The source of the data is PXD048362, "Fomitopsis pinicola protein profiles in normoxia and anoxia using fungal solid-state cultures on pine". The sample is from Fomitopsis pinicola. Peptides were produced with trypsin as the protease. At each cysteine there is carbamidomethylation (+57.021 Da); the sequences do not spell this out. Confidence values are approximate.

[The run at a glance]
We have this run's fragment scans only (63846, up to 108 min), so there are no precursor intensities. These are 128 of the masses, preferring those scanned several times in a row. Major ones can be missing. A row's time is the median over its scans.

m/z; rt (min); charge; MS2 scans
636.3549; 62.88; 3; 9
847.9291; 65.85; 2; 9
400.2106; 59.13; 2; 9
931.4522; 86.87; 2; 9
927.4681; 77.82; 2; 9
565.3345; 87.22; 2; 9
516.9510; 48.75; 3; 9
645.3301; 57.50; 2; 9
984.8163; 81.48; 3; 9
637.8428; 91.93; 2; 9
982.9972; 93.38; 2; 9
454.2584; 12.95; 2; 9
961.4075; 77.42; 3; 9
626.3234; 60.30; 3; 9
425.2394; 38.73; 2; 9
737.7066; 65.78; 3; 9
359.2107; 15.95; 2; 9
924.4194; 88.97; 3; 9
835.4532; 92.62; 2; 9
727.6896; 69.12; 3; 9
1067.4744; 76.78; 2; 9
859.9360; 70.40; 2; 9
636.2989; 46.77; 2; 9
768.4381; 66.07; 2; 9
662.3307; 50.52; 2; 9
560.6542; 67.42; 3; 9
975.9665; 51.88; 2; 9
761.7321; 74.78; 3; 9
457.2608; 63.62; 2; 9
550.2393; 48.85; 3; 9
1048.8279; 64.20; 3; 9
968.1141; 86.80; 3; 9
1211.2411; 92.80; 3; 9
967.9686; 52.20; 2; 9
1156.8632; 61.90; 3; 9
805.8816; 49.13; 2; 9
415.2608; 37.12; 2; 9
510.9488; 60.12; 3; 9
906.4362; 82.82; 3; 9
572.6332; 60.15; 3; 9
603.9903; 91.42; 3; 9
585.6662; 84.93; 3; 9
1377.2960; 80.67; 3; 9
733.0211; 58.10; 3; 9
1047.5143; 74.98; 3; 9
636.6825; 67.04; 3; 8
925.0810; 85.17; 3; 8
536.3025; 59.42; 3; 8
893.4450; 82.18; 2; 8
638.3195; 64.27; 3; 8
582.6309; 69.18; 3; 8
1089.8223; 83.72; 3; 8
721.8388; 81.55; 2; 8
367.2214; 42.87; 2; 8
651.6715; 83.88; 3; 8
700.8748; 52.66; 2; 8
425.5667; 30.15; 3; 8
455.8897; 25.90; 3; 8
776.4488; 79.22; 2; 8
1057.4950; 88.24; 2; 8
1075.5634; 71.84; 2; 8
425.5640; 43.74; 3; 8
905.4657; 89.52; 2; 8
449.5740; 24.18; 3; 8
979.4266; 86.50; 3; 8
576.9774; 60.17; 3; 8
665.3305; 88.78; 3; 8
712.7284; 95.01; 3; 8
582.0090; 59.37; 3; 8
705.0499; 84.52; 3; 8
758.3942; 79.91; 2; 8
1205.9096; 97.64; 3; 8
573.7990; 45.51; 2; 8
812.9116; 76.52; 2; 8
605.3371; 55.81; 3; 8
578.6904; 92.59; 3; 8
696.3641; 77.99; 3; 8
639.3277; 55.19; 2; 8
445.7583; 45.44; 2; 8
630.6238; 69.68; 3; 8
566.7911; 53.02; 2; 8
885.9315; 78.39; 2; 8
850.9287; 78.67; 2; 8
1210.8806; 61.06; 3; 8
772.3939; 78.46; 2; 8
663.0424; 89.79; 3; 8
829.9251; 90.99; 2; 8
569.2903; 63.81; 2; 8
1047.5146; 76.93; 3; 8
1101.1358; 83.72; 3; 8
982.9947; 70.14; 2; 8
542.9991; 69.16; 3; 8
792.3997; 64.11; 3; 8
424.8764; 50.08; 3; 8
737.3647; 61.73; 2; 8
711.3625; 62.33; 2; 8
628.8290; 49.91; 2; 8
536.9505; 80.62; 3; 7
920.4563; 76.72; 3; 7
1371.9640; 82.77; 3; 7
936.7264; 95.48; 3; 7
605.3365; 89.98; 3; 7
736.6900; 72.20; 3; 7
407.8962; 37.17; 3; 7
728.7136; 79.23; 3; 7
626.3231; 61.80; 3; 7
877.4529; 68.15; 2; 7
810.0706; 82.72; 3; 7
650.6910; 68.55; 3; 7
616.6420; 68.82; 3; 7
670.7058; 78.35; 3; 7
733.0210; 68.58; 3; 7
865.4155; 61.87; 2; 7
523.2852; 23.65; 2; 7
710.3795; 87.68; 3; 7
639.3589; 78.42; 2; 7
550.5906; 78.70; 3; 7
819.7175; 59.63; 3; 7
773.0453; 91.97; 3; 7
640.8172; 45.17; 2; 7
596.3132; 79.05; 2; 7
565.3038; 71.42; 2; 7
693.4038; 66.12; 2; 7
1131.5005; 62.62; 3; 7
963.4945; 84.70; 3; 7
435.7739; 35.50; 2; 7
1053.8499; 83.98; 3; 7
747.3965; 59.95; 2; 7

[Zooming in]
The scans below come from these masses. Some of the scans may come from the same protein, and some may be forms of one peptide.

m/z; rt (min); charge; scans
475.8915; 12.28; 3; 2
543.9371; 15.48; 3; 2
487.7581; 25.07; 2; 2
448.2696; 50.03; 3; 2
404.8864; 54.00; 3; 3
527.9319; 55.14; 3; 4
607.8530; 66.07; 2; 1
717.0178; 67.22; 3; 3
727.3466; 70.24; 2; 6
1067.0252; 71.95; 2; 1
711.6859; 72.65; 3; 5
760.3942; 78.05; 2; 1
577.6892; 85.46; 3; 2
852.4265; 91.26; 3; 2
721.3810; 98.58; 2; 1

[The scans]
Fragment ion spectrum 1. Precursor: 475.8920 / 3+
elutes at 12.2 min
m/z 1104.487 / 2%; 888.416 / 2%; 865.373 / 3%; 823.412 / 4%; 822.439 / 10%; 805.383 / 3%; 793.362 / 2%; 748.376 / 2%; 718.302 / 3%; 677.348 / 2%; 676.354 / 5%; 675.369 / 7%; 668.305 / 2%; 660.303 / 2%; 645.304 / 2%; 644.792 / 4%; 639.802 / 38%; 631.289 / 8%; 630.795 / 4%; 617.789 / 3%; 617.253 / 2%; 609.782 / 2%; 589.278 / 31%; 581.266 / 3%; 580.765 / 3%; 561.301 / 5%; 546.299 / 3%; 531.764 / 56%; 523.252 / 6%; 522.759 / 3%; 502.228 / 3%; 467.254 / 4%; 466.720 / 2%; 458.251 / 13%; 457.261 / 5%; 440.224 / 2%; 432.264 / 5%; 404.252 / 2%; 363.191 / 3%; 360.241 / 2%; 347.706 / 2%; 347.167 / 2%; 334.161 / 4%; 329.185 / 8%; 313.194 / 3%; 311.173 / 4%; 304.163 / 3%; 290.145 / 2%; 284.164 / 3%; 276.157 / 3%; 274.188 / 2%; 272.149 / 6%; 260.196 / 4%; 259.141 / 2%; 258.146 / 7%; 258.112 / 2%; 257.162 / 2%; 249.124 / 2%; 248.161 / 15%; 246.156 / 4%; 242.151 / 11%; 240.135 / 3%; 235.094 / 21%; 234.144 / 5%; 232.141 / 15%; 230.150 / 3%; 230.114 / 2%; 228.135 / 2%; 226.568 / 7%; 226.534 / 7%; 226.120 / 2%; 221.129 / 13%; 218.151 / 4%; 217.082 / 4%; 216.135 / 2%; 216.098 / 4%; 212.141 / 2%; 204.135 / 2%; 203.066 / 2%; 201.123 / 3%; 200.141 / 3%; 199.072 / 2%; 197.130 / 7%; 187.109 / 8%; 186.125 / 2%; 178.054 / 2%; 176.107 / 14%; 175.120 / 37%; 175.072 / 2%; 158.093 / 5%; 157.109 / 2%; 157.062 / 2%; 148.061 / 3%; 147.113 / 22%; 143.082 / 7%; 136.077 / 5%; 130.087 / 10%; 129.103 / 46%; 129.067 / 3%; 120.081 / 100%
Top candidate: FTDTREDEKER [99%]
From: Elongation factor 2 (FOMPIDRAFT_1023239, S8E972, Fomitopsis schrenkii)
Interpreted peaks: 120.081 [immonium F]; 157.109 [y1-H2O]; 158.093 [y1-NH3]; 175.120 [y1]; 199.072 [int TD-H2O]; 217.082 [int TD]; 221.129 [a2]; 230.150 [int EK-CO]; 240.135 [int EK-H2O]; 249.124 [b2]; 258.146 [int EK]; 272.149 [y4-H2O^2]; 304.163 [y2]; 502.228 [int DTRE]; 522.759 [y8-H2O^2]; 523.252 [y8-NH3^2]; 531.764 [y8^2]; 561.301 [y4]; 580.765 [y9-NH3^2]; 581.266 [y9-NH3^2 13C]; 589.278 [y9^2]; 630.795 [y10-H2O^2]; 631.289 [y10-NH3^2]; 639.802 [y10^2]; 865.373 [b7]

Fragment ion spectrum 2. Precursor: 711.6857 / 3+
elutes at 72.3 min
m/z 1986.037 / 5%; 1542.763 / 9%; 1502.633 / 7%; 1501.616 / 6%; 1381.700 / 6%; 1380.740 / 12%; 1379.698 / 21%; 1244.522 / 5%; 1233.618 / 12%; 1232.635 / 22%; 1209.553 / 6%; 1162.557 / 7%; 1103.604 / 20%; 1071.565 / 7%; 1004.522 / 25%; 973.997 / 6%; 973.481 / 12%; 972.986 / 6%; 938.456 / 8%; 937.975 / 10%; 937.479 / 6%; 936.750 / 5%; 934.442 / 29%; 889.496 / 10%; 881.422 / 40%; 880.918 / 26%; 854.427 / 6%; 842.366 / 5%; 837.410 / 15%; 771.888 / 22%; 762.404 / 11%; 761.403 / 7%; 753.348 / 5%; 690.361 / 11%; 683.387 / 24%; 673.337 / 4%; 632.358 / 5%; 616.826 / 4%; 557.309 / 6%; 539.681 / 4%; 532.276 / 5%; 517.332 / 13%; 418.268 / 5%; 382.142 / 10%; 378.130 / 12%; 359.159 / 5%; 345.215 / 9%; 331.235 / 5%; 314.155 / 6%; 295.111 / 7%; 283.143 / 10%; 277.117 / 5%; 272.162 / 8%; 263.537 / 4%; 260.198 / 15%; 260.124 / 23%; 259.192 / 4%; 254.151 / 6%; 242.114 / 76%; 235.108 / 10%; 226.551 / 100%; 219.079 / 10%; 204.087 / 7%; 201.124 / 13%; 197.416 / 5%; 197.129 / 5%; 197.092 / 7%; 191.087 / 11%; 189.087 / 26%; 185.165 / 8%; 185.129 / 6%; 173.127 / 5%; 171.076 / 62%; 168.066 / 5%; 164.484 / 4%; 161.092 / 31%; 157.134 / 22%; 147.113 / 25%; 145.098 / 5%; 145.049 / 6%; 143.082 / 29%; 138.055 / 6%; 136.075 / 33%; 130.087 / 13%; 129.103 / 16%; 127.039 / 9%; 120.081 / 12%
Top candidate: STAISMYFEVDKEDVSAIK [99%]
From: Elongation factor 2 (FOMPIDRAFT_1023239, S8E972, Fomitopsis schrenkii)
Interpreted peaks: 120.081 [immonium F]; 129.103 [y1-H2O]; 130.087 [y1-NH3]; 136.075 [immonium Y]; 147.113 [y1]; 157.134 [int AI-CO]; 161.092 [a2]; 171.076 [b2-H2O]; 185.129 [int AI]; 189.087 [b2]; 191.087 [int SM-CO]; 201.124 [y4-NH3^2]; 219.079 [int SM]; 242.114 [b3-H2O]; 254.151 [int AIS-H2O]; 260.124 [b3]; 260.198 [y2]; 272.162 [int AIS]; 277.117 [int FE]; 295.111 [int MY]; 331.235 [y3]; 382.142 [int SMY]; 418.268 [y4]; 517.332 [y5]; 616.826 [y11^2]; 632.358 [y6]; 690.361 [y12^2]; 761.403 [y7]; 771.888 [y13^2]; 837.410 [y14^2]; 880.918 [y15^2]; 881.422 [y15^2 13C]; 889.496 [y8]; 937.479 [y16^2]; 937.975 [y16^2 13C]; 972.986 [y17^2]; 973.481 [y17^2 13C]; 1004.522 [y9]; 1103.604 [y10]; 1232.635 [y11]; 1379.698 [y12]; 1542.763 [y13]

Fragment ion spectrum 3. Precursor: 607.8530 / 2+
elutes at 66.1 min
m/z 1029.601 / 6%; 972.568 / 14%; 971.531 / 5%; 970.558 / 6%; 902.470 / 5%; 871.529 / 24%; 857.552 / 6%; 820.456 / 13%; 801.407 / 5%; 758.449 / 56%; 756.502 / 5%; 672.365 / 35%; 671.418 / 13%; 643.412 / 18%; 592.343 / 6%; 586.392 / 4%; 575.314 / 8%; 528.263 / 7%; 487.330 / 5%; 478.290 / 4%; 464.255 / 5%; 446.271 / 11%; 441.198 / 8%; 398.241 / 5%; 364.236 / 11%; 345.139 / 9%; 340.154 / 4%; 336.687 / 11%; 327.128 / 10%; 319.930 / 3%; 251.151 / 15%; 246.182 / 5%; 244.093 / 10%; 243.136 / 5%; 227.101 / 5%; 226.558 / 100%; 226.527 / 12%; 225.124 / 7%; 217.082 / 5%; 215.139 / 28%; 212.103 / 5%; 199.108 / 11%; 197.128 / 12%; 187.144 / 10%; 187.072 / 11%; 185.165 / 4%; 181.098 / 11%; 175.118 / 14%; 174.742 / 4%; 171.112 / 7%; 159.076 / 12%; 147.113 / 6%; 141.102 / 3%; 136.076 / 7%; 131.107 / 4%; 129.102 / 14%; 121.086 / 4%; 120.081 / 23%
Top candidate: EIDTLGVAGIVK [99%]
From: agmatinase (FOMPIDRAFT_1037517, S8DZT5, Fomitopsis schrenkii)
Interpreted peaks: 129.102 [y1-H2O]; 147.113 [y1]; 215.139 [a2]; 225.124 [b2-H2O]; 243.136 [b2]; 246.182 [y2]; 340.154 [b3-H2O]; 441.198 [b4-H2O]; 487.330 [y5]; 586.392 [y6]; 643.412 [y7]; 756.502 [y8]; 857.552 [y9]; 972.568 [y10]
Probably mixed in: LHIVELDVTEPEASIR, 3+, precursor 607.66. Ions: 175.118 [y1]; 251.151 [b2]; 364.236 [b3]; 446.271 [y4]; 575.314 [y5]; 592.343 [b5]; 672.365 [y6]; 801.407 [y7]; 820.456 [b7]

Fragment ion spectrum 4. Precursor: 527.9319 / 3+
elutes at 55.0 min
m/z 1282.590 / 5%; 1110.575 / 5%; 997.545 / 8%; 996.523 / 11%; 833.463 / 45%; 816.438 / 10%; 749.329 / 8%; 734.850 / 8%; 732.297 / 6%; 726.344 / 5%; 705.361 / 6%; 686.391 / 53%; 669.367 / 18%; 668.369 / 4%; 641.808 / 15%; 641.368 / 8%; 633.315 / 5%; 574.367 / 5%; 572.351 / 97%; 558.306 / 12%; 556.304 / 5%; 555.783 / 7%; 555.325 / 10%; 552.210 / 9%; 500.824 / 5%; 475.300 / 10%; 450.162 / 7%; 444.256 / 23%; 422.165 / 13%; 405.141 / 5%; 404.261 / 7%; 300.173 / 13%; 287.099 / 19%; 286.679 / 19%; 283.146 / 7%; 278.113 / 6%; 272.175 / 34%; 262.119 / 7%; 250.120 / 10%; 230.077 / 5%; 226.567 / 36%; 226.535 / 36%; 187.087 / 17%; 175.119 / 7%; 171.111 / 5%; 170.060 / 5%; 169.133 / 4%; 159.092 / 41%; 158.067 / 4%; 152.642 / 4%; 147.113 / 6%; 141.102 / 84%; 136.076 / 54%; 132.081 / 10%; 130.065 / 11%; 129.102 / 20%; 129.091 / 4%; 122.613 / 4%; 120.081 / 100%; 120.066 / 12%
Top candidate: LWGDNYFNPATRK [99%]
From: Elongation factor 2 (FOMPIDRAFT_1023239, S8E972, Fomitopsis schrenkii)
Interpreted peaks: 120.081 [immonium F]; 129.102 [y1-H2O]; 136.076 [immonium Y]; 147.113 [y1]; 159.092 [immonium W]; 230.077 [int DN]; 250.120 [int NY-CO]; 262.119 [int FN]; 272.175 [a2]; 278.113 [int NY]; 286.679 [y5^2]; 287.099 [int GDN]; 300.173 [b2]; 404.261 [y3]; 450.162 [int GDNY]; 475.300 [y4]; 555.325 [y5-NH3]; 555.783 [y9^2]; 572.351 [y5]; 641.808 [y11^2]; 669.367 [y6-NH3]; 686.391 [y6]; 726.344 [y12-NH3^2]; 732.297 [b6-NH3]; 734.850 [y12^2]; 749.329 [b6]; 816.438 [y7-NH3]; 833.463 [y7]; 996.523 [y8]; 1110.575 [y9]

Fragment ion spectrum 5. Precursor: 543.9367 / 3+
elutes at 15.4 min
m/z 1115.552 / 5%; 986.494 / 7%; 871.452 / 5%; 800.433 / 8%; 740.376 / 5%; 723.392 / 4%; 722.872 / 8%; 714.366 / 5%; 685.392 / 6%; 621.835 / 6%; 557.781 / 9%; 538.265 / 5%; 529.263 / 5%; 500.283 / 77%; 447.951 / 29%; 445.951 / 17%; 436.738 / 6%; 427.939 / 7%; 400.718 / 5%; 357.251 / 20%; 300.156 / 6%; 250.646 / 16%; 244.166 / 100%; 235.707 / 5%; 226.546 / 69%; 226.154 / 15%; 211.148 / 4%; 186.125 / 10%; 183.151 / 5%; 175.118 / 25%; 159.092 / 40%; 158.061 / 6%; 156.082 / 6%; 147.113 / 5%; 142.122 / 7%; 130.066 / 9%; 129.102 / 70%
Top candidate: WSNKGADADGKPLDR [99%]
From: Elongation factor 2 (FOMPIDRAFT_1023239, S8E972, Fomitopsis schrenkii)
Interpreted peaks: 159.092 [immonium W]; 175.118 [y1]; 250.646 [y4^2]; 400.718 [y7^2]; 500.283 [y4]; 529.263 [y10^2]; 538.265 [prec-NH3^3]; 557.781 [y11^2]; 621.835 [y12^2]; 685.392 [y6]; 800.433 [y7]; 871.452 [y8]; 986.494 [y9]

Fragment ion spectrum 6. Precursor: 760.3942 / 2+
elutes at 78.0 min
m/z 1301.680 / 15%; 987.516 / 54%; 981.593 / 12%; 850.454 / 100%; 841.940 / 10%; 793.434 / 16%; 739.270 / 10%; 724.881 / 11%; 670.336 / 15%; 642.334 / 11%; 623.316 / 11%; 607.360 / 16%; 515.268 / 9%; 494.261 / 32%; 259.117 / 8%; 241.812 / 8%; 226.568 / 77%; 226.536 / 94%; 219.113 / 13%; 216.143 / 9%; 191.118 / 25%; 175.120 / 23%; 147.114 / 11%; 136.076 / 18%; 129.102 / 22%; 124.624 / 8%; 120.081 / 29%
Top candidate: AFGSGLHGWAFTLR [99%]
From: Elongation factor 2 (FOMPIDRAFT_1023239, S8E972, Fomitopsis schrenkii)
Interpreted peaks: 120.081 [immonium F]; 175.120 [y1]; 191.118 [a2]; 219.113 [b2]; 494.261 [y8^2]; 515.268 [b6-H2O]; 607.360 [y5]; 642.334 [y12-H2O^2]; 670.336 [b7]; 724.881 [y13^2]; 793.434 [y6]; 850.454 [y7]; 987.516 [y8]; 1301.680 [y12]

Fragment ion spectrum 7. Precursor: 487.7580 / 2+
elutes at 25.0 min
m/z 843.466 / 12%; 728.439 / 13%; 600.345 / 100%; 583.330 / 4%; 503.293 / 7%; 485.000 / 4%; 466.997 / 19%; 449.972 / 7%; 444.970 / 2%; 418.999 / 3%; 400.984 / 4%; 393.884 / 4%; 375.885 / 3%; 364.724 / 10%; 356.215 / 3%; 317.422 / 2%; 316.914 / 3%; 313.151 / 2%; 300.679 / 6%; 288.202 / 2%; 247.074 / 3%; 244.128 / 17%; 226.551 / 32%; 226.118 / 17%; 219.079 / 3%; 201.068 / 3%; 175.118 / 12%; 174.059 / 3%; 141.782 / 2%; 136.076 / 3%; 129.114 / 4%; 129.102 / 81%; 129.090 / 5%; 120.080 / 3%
Top candidate: MDKPTNIR [99%]
From: Elongation factor 2 (FOMPIDRAFT_1023239, S8E972, Fomitopsis schrenkii)
Interpreted peaks: 129.114 [immonium R]; 175.118 [y1]; 219.079 [a2]; 244.128 [int DK]; 247.074 [b2]; 288.202 [y2]; 300.679 [y5^2]; 313.151 [int PTN]; 356.215 [y6-NH3^2]; 364.724 [y6^2]; 503.293 [y4]; 600.345 [y5]; 728.439 [y6]; 843.466 [y7]

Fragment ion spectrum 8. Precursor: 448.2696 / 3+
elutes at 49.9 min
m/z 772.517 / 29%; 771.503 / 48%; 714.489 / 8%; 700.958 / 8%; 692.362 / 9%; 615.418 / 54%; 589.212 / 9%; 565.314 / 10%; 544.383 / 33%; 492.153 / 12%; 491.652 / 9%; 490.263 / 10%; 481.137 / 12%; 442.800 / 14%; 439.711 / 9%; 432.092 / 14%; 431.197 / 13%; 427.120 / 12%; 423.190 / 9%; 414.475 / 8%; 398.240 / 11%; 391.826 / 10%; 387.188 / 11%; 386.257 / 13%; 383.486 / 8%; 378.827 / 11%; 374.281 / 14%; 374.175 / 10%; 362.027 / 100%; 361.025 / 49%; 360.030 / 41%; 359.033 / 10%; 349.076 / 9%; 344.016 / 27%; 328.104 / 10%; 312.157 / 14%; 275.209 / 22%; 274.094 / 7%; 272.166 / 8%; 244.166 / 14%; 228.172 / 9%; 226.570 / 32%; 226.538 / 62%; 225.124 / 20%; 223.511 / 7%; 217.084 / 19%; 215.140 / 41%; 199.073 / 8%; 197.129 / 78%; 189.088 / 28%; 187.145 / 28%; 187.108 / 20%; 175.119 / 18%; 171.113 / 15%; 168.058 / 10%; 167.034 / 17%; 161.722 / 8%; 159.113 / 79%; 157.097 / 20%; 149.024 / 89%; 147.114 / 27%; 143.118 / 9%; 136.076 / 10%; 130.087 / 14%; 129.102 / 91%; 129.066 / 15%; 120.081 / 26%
Relative to scan 3, this peptide measures about 128.10 Da heavier. Recurring here: that scan's y1. Shifted by that mass: that scan's y2 to 374.281 (y3 here), y5 to 615.418 (y6 here), y6 to 714.489 (y7 here), y7 to 771.503 (y8 here).
Top candidate: EIDTLGVAGIVKK [99%]
From: agmatinase (FOMPIDRAFT_1037517, S8DZT5, Fomitopsis schrenkii)
Interpreted peaks: 129.102 [y1-H2O]; 130.087 [y1-NH3]; 147.114 [y1]; 215.140 [a2]; 225.124 [b2-H2O]; 275.209 [y2]; 374.281 [y3]; 386.257 [y8^2]; 387.188 [int DTLG]; 442.800 [y9^2]; 544.383 [y5]; 615.418 [y6]; 714.489 [y7]; 771.503 [y8]

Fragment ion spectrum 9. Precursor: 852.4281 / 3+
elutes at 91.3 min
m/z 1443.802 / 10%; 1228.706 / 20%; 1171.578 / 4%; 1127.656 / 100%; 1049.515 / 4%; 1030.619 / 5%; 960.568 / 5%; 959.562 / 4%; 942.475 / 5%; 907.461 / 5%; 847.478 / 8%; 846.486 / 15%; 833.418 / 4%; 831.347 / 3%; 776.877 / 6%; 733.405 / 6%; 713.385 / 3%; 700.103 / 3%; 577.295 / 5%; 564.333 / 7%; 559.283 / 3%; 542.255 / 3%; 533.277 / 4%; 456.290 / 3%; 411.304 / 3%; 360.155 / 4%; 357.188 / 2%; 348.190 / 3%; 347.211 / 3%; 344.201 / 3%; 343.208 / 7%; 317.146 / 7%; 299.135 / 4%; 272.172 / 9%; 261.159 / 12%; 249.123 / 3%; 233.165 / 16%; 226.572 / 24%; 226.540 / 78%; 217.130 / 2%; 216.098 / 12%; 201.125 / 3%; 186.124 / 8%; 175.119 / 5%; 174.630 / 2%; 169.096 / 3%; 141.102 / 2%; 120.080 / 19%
Top candidate: NVPFDVAFLGAPFDTGTSYRPGAR [90%]
From: agmatinase (FOMPIDRAFT_1037517, S8DZT5, Fomitopsis schrenkii)
Interpreted peaks: 120.080 [immonium F]; 175.119 [y1]; 186.124 [a2]; 533.277 [y10^2]; 776.877 [y15^2]; 833.418 [y16^2]; 907.461 [y8]; 942.475 [y18^2]; 1049.515 [y20^2]; 1171.578 [y22^2]
Probably mixed in: FISQTPAILNYLAPR, 2+, precursor 852.48. Ions: 261.159 [b2]; 272.172 [y2]; 343.208 [y3]; 348.190 [b3]; 456.290 [y4]; 577.295 [b5]; 846.486 [y7]; 959.562 [y8]; 1127.656 [y10]; 1228.706 [y11]

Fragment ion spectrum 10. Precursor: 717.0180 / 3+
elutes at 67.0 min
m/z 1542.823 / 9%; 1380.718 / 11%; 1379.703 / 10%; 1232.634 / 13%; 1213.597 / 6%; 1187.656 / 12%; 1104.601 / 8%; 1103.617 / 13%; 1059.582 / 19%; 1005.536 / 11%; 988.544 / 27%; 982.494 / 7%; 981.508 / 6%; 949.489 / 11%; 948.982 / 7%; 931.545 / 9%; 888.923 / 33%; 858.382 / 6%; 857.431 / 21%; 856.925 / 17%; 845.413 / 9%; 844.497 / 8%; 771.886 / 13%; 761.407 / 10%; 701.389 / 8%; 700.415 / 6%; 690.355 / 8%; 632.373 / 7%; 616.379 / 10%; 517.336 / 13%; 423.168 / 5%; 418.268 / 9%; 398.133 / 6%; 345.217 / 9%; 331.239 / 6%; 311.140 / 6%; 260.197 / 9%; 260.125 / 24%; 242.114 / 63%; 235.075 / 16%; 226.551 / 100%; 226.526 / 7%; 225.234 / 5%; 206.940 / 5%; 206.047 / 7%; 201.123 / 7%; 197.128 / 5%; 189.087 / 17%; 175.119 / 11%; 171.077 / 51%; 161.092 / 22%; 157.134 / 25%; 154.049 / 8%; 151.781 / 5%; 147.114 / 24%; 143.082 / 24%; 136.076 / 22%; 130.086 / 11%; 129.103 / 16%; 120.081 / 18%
Against scan 2, this peptide measures about 16.00 Da heavier. The peaks in common include that scan's y4, y5, y6, y7, y11, y12, y12^2 and y13^2. Moved by the same mass, divided by the ion's charge: that scan's y14^2 to 845.413, y15^2 to 888.923.
Top candidate: STAISM[+15.9949]YFEVDKEDVSAIK [99%]
From: Elongation factor 2 (FOMPIDRAFT_1023239, S8E972, Fomitopsis schrenkii)
Interpreted peaks: 120.081 [immonium F]; 129.103 [y1-H2O]; 130.086 [y1-NH3]; 136.076 [immonium Y]; 147.114 [y1]; 161.092 [a2]; 171.077 [b2-H2O]; 189.087 [b2]; 201.123 [y4-NH3^2]; 235.075 [int SM[+15.9949]]; 242.114 [b3-H2O]; 260.125 [b3]; 260.197 [y2]; 311.140 [int YF]; 331.239 [y3]; 418.268 [y4]; 517.336 [y5]; 632.373 [y6]; 690.355 [y12^2]; 761.407 [y7]; 771.886 [y13^2]; 845.413 [y14^2]; 856.925 [y15-CH4SO^2]; 857.431 [y15-CH4SO^2 13C]; 888.923 [y15^2]; 1232.634 [y11]; 1379.703 [y12]; 1380.718 [y12 13C]

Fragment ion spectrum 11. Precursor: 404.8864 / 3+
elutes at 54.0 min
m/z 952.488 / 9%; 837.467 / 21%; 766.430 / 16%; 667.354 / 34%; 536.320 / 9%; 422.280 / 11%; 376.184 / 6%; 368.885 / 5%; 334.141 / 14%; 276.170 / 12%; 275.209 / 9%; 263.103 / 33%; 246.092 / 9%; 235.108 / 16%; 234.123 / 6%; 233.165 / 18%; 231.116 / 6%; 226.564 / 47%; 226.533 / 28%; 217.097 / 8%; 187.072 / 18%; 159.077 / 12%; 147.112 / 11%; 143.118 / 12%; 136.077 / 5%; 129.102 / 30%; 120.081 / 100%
Top candidate: IFDAVMNFKK [99%]
From: Elongation factor 2 (FOMPIDRAFT_1023239, S8E972, Fomitopsis schrenkii)
Interpreted peaks: 120.081 [immonium F]; 129.102 [y1-H2O]; 147.112 [y1]; 159.077 [int DA-CO]; 187.072 [int DA]; 231.116 [int VM]; 233.165 [a2]; 235.108 [int FD-CO]; 246.092 [int MN]; 263.103 [int FD]; 275.209 [y2]; 276.170 [int FK]; 334.141 [int FDA]; 376.184 [b3]; 422.280 [y3]; 536.320 [y4]; 667.354 [y5]; 766.430 [y6]; 837.467 [y7]; 952.488 [y8]

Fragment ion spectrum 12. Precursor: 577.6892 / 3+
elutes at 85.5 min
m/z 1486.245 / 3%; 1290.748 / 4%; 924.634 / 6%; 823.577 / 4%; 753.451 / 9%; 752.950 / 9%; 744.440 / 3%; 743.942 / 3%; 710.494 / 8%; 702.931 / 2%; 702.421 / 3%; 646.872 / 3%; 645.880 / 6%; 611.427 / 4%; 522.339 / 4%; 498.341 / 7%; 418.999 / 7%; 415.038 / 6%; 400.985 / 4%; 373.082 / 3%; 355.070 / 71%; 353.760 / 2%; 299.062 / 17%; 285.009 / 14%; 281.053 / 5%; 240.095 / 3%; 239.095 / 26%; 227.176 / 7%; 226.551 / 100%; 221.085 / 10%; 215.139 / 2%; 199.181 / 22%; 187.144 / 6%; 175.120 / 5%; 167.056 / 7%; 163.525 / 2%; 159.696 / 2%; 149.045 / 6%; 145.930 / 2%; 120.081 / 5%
Top candidate: IITLGGDHTIVLPLLR [99%]
From: agmatinase (FOMPIDRAFT_1037517, S8DZT5, Fomitopsis schrenkii)
Interpreted peaks: 175.120 [y1]; 199.181 [a2]; 227.176 [b2]; 498.341 [y4]; 522.339 [y9-H2O^2]; 611.427 [y5]; 645.880 [y12^2]; 702.421 [y13^2]; 710.494 [y6]; 743.942 [y14-H2O^2]; 744.440 [y14-NH3^2]; 752.950 [y14^2]; 753.451 [y14^2 13C]; 823.577 [y7]; 924.634 [y8]; 1290.748 [y12]

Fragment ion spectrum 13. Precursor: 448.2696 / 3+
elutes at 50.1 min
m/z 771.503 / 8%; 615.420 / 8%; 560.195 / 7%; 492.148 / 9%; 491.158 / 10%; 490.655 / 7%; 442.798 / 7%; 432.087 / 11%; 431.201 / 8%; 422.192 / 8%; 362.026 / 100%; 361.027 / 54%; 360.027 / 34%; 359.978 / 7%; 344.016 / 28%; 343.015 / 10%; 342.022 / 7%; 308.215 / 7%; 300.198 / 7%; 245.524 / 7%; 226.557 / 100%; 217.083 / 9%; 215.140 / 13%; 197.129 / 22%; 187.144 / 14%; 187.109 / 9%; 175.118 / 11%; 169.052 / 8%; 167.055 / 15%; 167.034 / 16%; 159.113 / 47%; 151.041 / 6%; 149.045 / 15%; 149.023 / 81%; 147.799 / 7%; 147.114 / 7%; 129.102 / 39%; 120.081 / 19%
The same precursor as scan 8 and at about the same time. Recurring here: that scan's y1, y6, y8 and y9^2.
Top candidate: EIDTLGVAGIVKK [90%]
From: agmatinase (FOMPIDRAFT_1037517, S8DZT5, Fomitopsis schrenkii)
Interpreted peaks: 129.102 [y1-H2O]; 147.114 [y1]; 215.140 [a2]; 308.215 [y6^2]; 442.798 [y9^2]; 615.420 [y6]; 771.503 [y8]

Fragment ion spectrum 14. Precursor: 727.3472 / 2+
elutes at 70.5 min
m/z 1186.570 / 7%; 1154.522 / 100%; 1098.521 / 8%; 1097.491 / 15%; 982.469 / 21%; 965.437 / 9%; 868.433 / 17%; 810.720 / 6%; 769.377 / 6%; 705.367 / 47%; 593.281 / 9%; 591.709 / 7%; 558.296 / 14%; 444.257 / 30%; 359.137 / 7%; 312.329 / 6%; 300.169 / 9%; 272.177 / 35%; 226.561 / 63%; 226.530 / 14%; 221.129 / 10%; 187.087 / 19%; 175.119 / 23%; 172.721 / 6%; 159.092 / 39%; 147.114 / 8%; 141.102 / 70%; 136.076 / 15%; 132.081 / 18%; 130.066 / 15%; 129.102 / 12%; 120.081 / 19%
Relative to scan 4, this peptide measures about 128.09 Da lighter. The peaks in common include that scan's b2. Shifted by that mass: that scan's y5 to 444.257 (y4 here), y6 to 558.296 (y5 here), y7 to 705.367 (y6 here), y8 to 868.433 (y7 here), y9 to 982.469 (y8 here).
Top candidate: LWGDNYFNPATR [99%]
From: Elongation factor 2 (FOMPIDRAFT_1023239, S8E972, Fomitopsis schrenkii)
Interpreted peaks: 120.081 [immonium F]; 136.076 [immonium Y]; 159.092 [immonium W]; 175.119 [y1]; 272.177 [a2]; 300.169 [b2]; 359.137 [int WGD]; 444.257 [y4]; 558.296 [y5]; 705.367 [y6]; 868.433 [y7]; 965.437 [y8-NH3]; 982.469 [y8]; 1097.491 [y9]; 1154.522 [y10]

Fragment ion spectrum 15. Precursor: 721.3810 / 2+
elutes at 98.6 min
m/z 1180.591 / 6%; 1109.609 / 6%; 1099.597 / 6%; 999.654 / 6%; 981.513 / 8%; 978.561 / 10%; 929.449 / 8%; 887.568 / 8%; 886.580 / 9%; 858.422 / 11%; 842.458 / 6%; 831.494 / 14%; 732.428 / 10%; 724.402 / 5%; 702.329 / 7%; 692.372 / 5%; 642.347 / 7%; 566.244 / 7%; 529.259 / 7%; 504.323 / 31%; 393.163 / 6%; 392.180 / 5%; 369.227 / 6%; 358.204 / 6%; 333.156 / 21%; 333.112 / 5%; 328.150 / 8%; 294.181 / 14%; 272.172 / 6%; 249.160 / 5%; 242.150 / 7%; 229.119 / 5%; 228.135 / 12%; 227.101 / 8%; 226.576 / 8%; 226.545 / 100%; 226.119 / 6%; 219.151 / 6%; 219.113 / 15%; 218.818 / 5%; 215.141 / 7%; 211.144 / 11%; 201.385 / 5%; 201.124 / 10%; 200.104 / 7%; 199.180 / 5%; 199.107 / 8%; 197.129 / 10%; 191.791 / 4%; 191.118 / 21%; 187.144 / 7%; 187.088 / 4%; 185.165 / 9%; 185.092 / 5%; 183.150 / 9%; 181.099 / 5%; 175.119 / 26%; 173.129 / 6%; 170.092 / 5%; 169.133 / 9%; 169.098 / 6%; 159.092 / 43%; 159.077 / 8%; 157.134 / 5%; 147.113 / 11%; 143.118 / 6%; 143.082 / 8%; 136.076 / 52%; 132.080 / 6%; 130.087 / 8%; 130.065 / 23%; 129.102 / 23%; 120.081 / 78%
Top candidate: AFNMFVLDPIFK [99%]
From: Elongation factor 2 (FOMPIDRAFT_1023239, S8E972, Fomitopsis schrenkii)
Interpreted peaks: 120.081 [immonium F]; 129.102 [y1-H2O]; 130.087 [y1-NH3]; 147.113 [y1]; 191.118 [a2]; 219.113 [b2]; 294.181 [y2]; 333.156 [b3]; 358.204 [y6-NH3^2]; 504.323 [y4]; 732.428 [y6]; 831.494 [y7]; 978.561 [y8]; 1109.609 [y9]

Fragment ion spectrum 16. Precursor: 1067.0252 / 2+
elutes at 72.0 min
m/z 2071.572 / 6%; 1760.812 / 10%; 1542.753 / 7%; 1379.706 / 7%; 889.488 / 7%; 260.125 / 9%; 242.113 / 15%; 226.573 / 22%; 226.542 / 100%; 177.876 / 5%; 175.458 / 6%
Same neutral mass as scan 2, at another charge and at about the same time. Shared peaks include that scan's b3, y8, y12 and y13.
Top candidate: STAISMYFEVDKEDVSAIK [90%]
From: Elongation factor 2 (FOMPIDRAFT_1023239, S8E972, Fomitopsis schrenkii)
Interpreted peaks: 242.113 [b3-H2O]; 260.125 [b3]; 889.488 [y8]; 1379.706 [y12]; 1542.753 [y13]; 1760.812 [y15]

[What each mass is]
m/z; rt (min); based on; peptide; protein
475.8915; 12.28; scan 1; FTDTREDEKER; Elongation factor 2 (S8E972)
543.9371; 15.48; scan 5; WSNKGADADGKPLDR; Elongation factor 2 (S8E972)
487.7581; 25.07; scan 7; MDKPTNIR; Elongation factor 2 (S8E972)
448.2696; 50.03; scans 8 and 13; EIDTLGVAGIVKK; agmatinase (S8DZT5)
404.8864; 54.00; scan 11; IFDAVMNFKK; Elongation factor 2 (S8E972)
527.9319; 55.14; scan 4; LWGDNYFNPATRK; Elongation factor 2 (S8E972)
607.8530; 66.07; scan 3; EIDTLGVAGIVK; agmatinase (S8DZT5)
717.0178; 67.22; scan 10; STAISM[+15.9949]YFEVDKEDVSAIK; Elongation factor 2 (S8E972)
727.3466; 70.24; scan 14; LWGDNYFNPATR; Elongation factor 2 (S8E972)
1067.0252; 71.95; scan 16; STAISMYFEVDKEDVSAIK; Elongation factor 2 (S8E972)
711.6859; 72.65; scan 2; STAISMYFEVDKEDVSAIK; Elongation factor 2 (S8E972)
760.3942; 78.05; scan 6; AFGSGLHGWAFTLR; Elongation factor 2 (S8E972)
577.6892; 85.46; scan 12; IITLGGDHTIVLPLLR; agmatinase (S8DZT5)
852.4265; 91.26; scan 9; NVPFDVAFLGAPFDTGTSYRPGAR; agmatinase (S8DZT5)
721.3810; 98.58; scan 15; AFNMFVLDPIFK; Elongation factor 2 (S8E972)

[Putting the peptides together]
- Scans 1, 2, 4, 5, 6, 7, 10, 11, 14, 15 and 16: 9 peptides of Elongation factor 2 (FOMPIDRAFT_1023239, S8E972, Fomitopsis schrenkii). These scans cover residues 13-20, 56-66, 72-90, 210-223 and 244-293 of its 842 residues.
- Scans 3, 8, 9, 12 and 13: 4 peptides of agmatinase (FOMPIDRAFT_1037517, S8DZT5, Fomitopsis schrenkii). These scans cover residues 76-99, 192-207 and 293-305 of its 401 residues.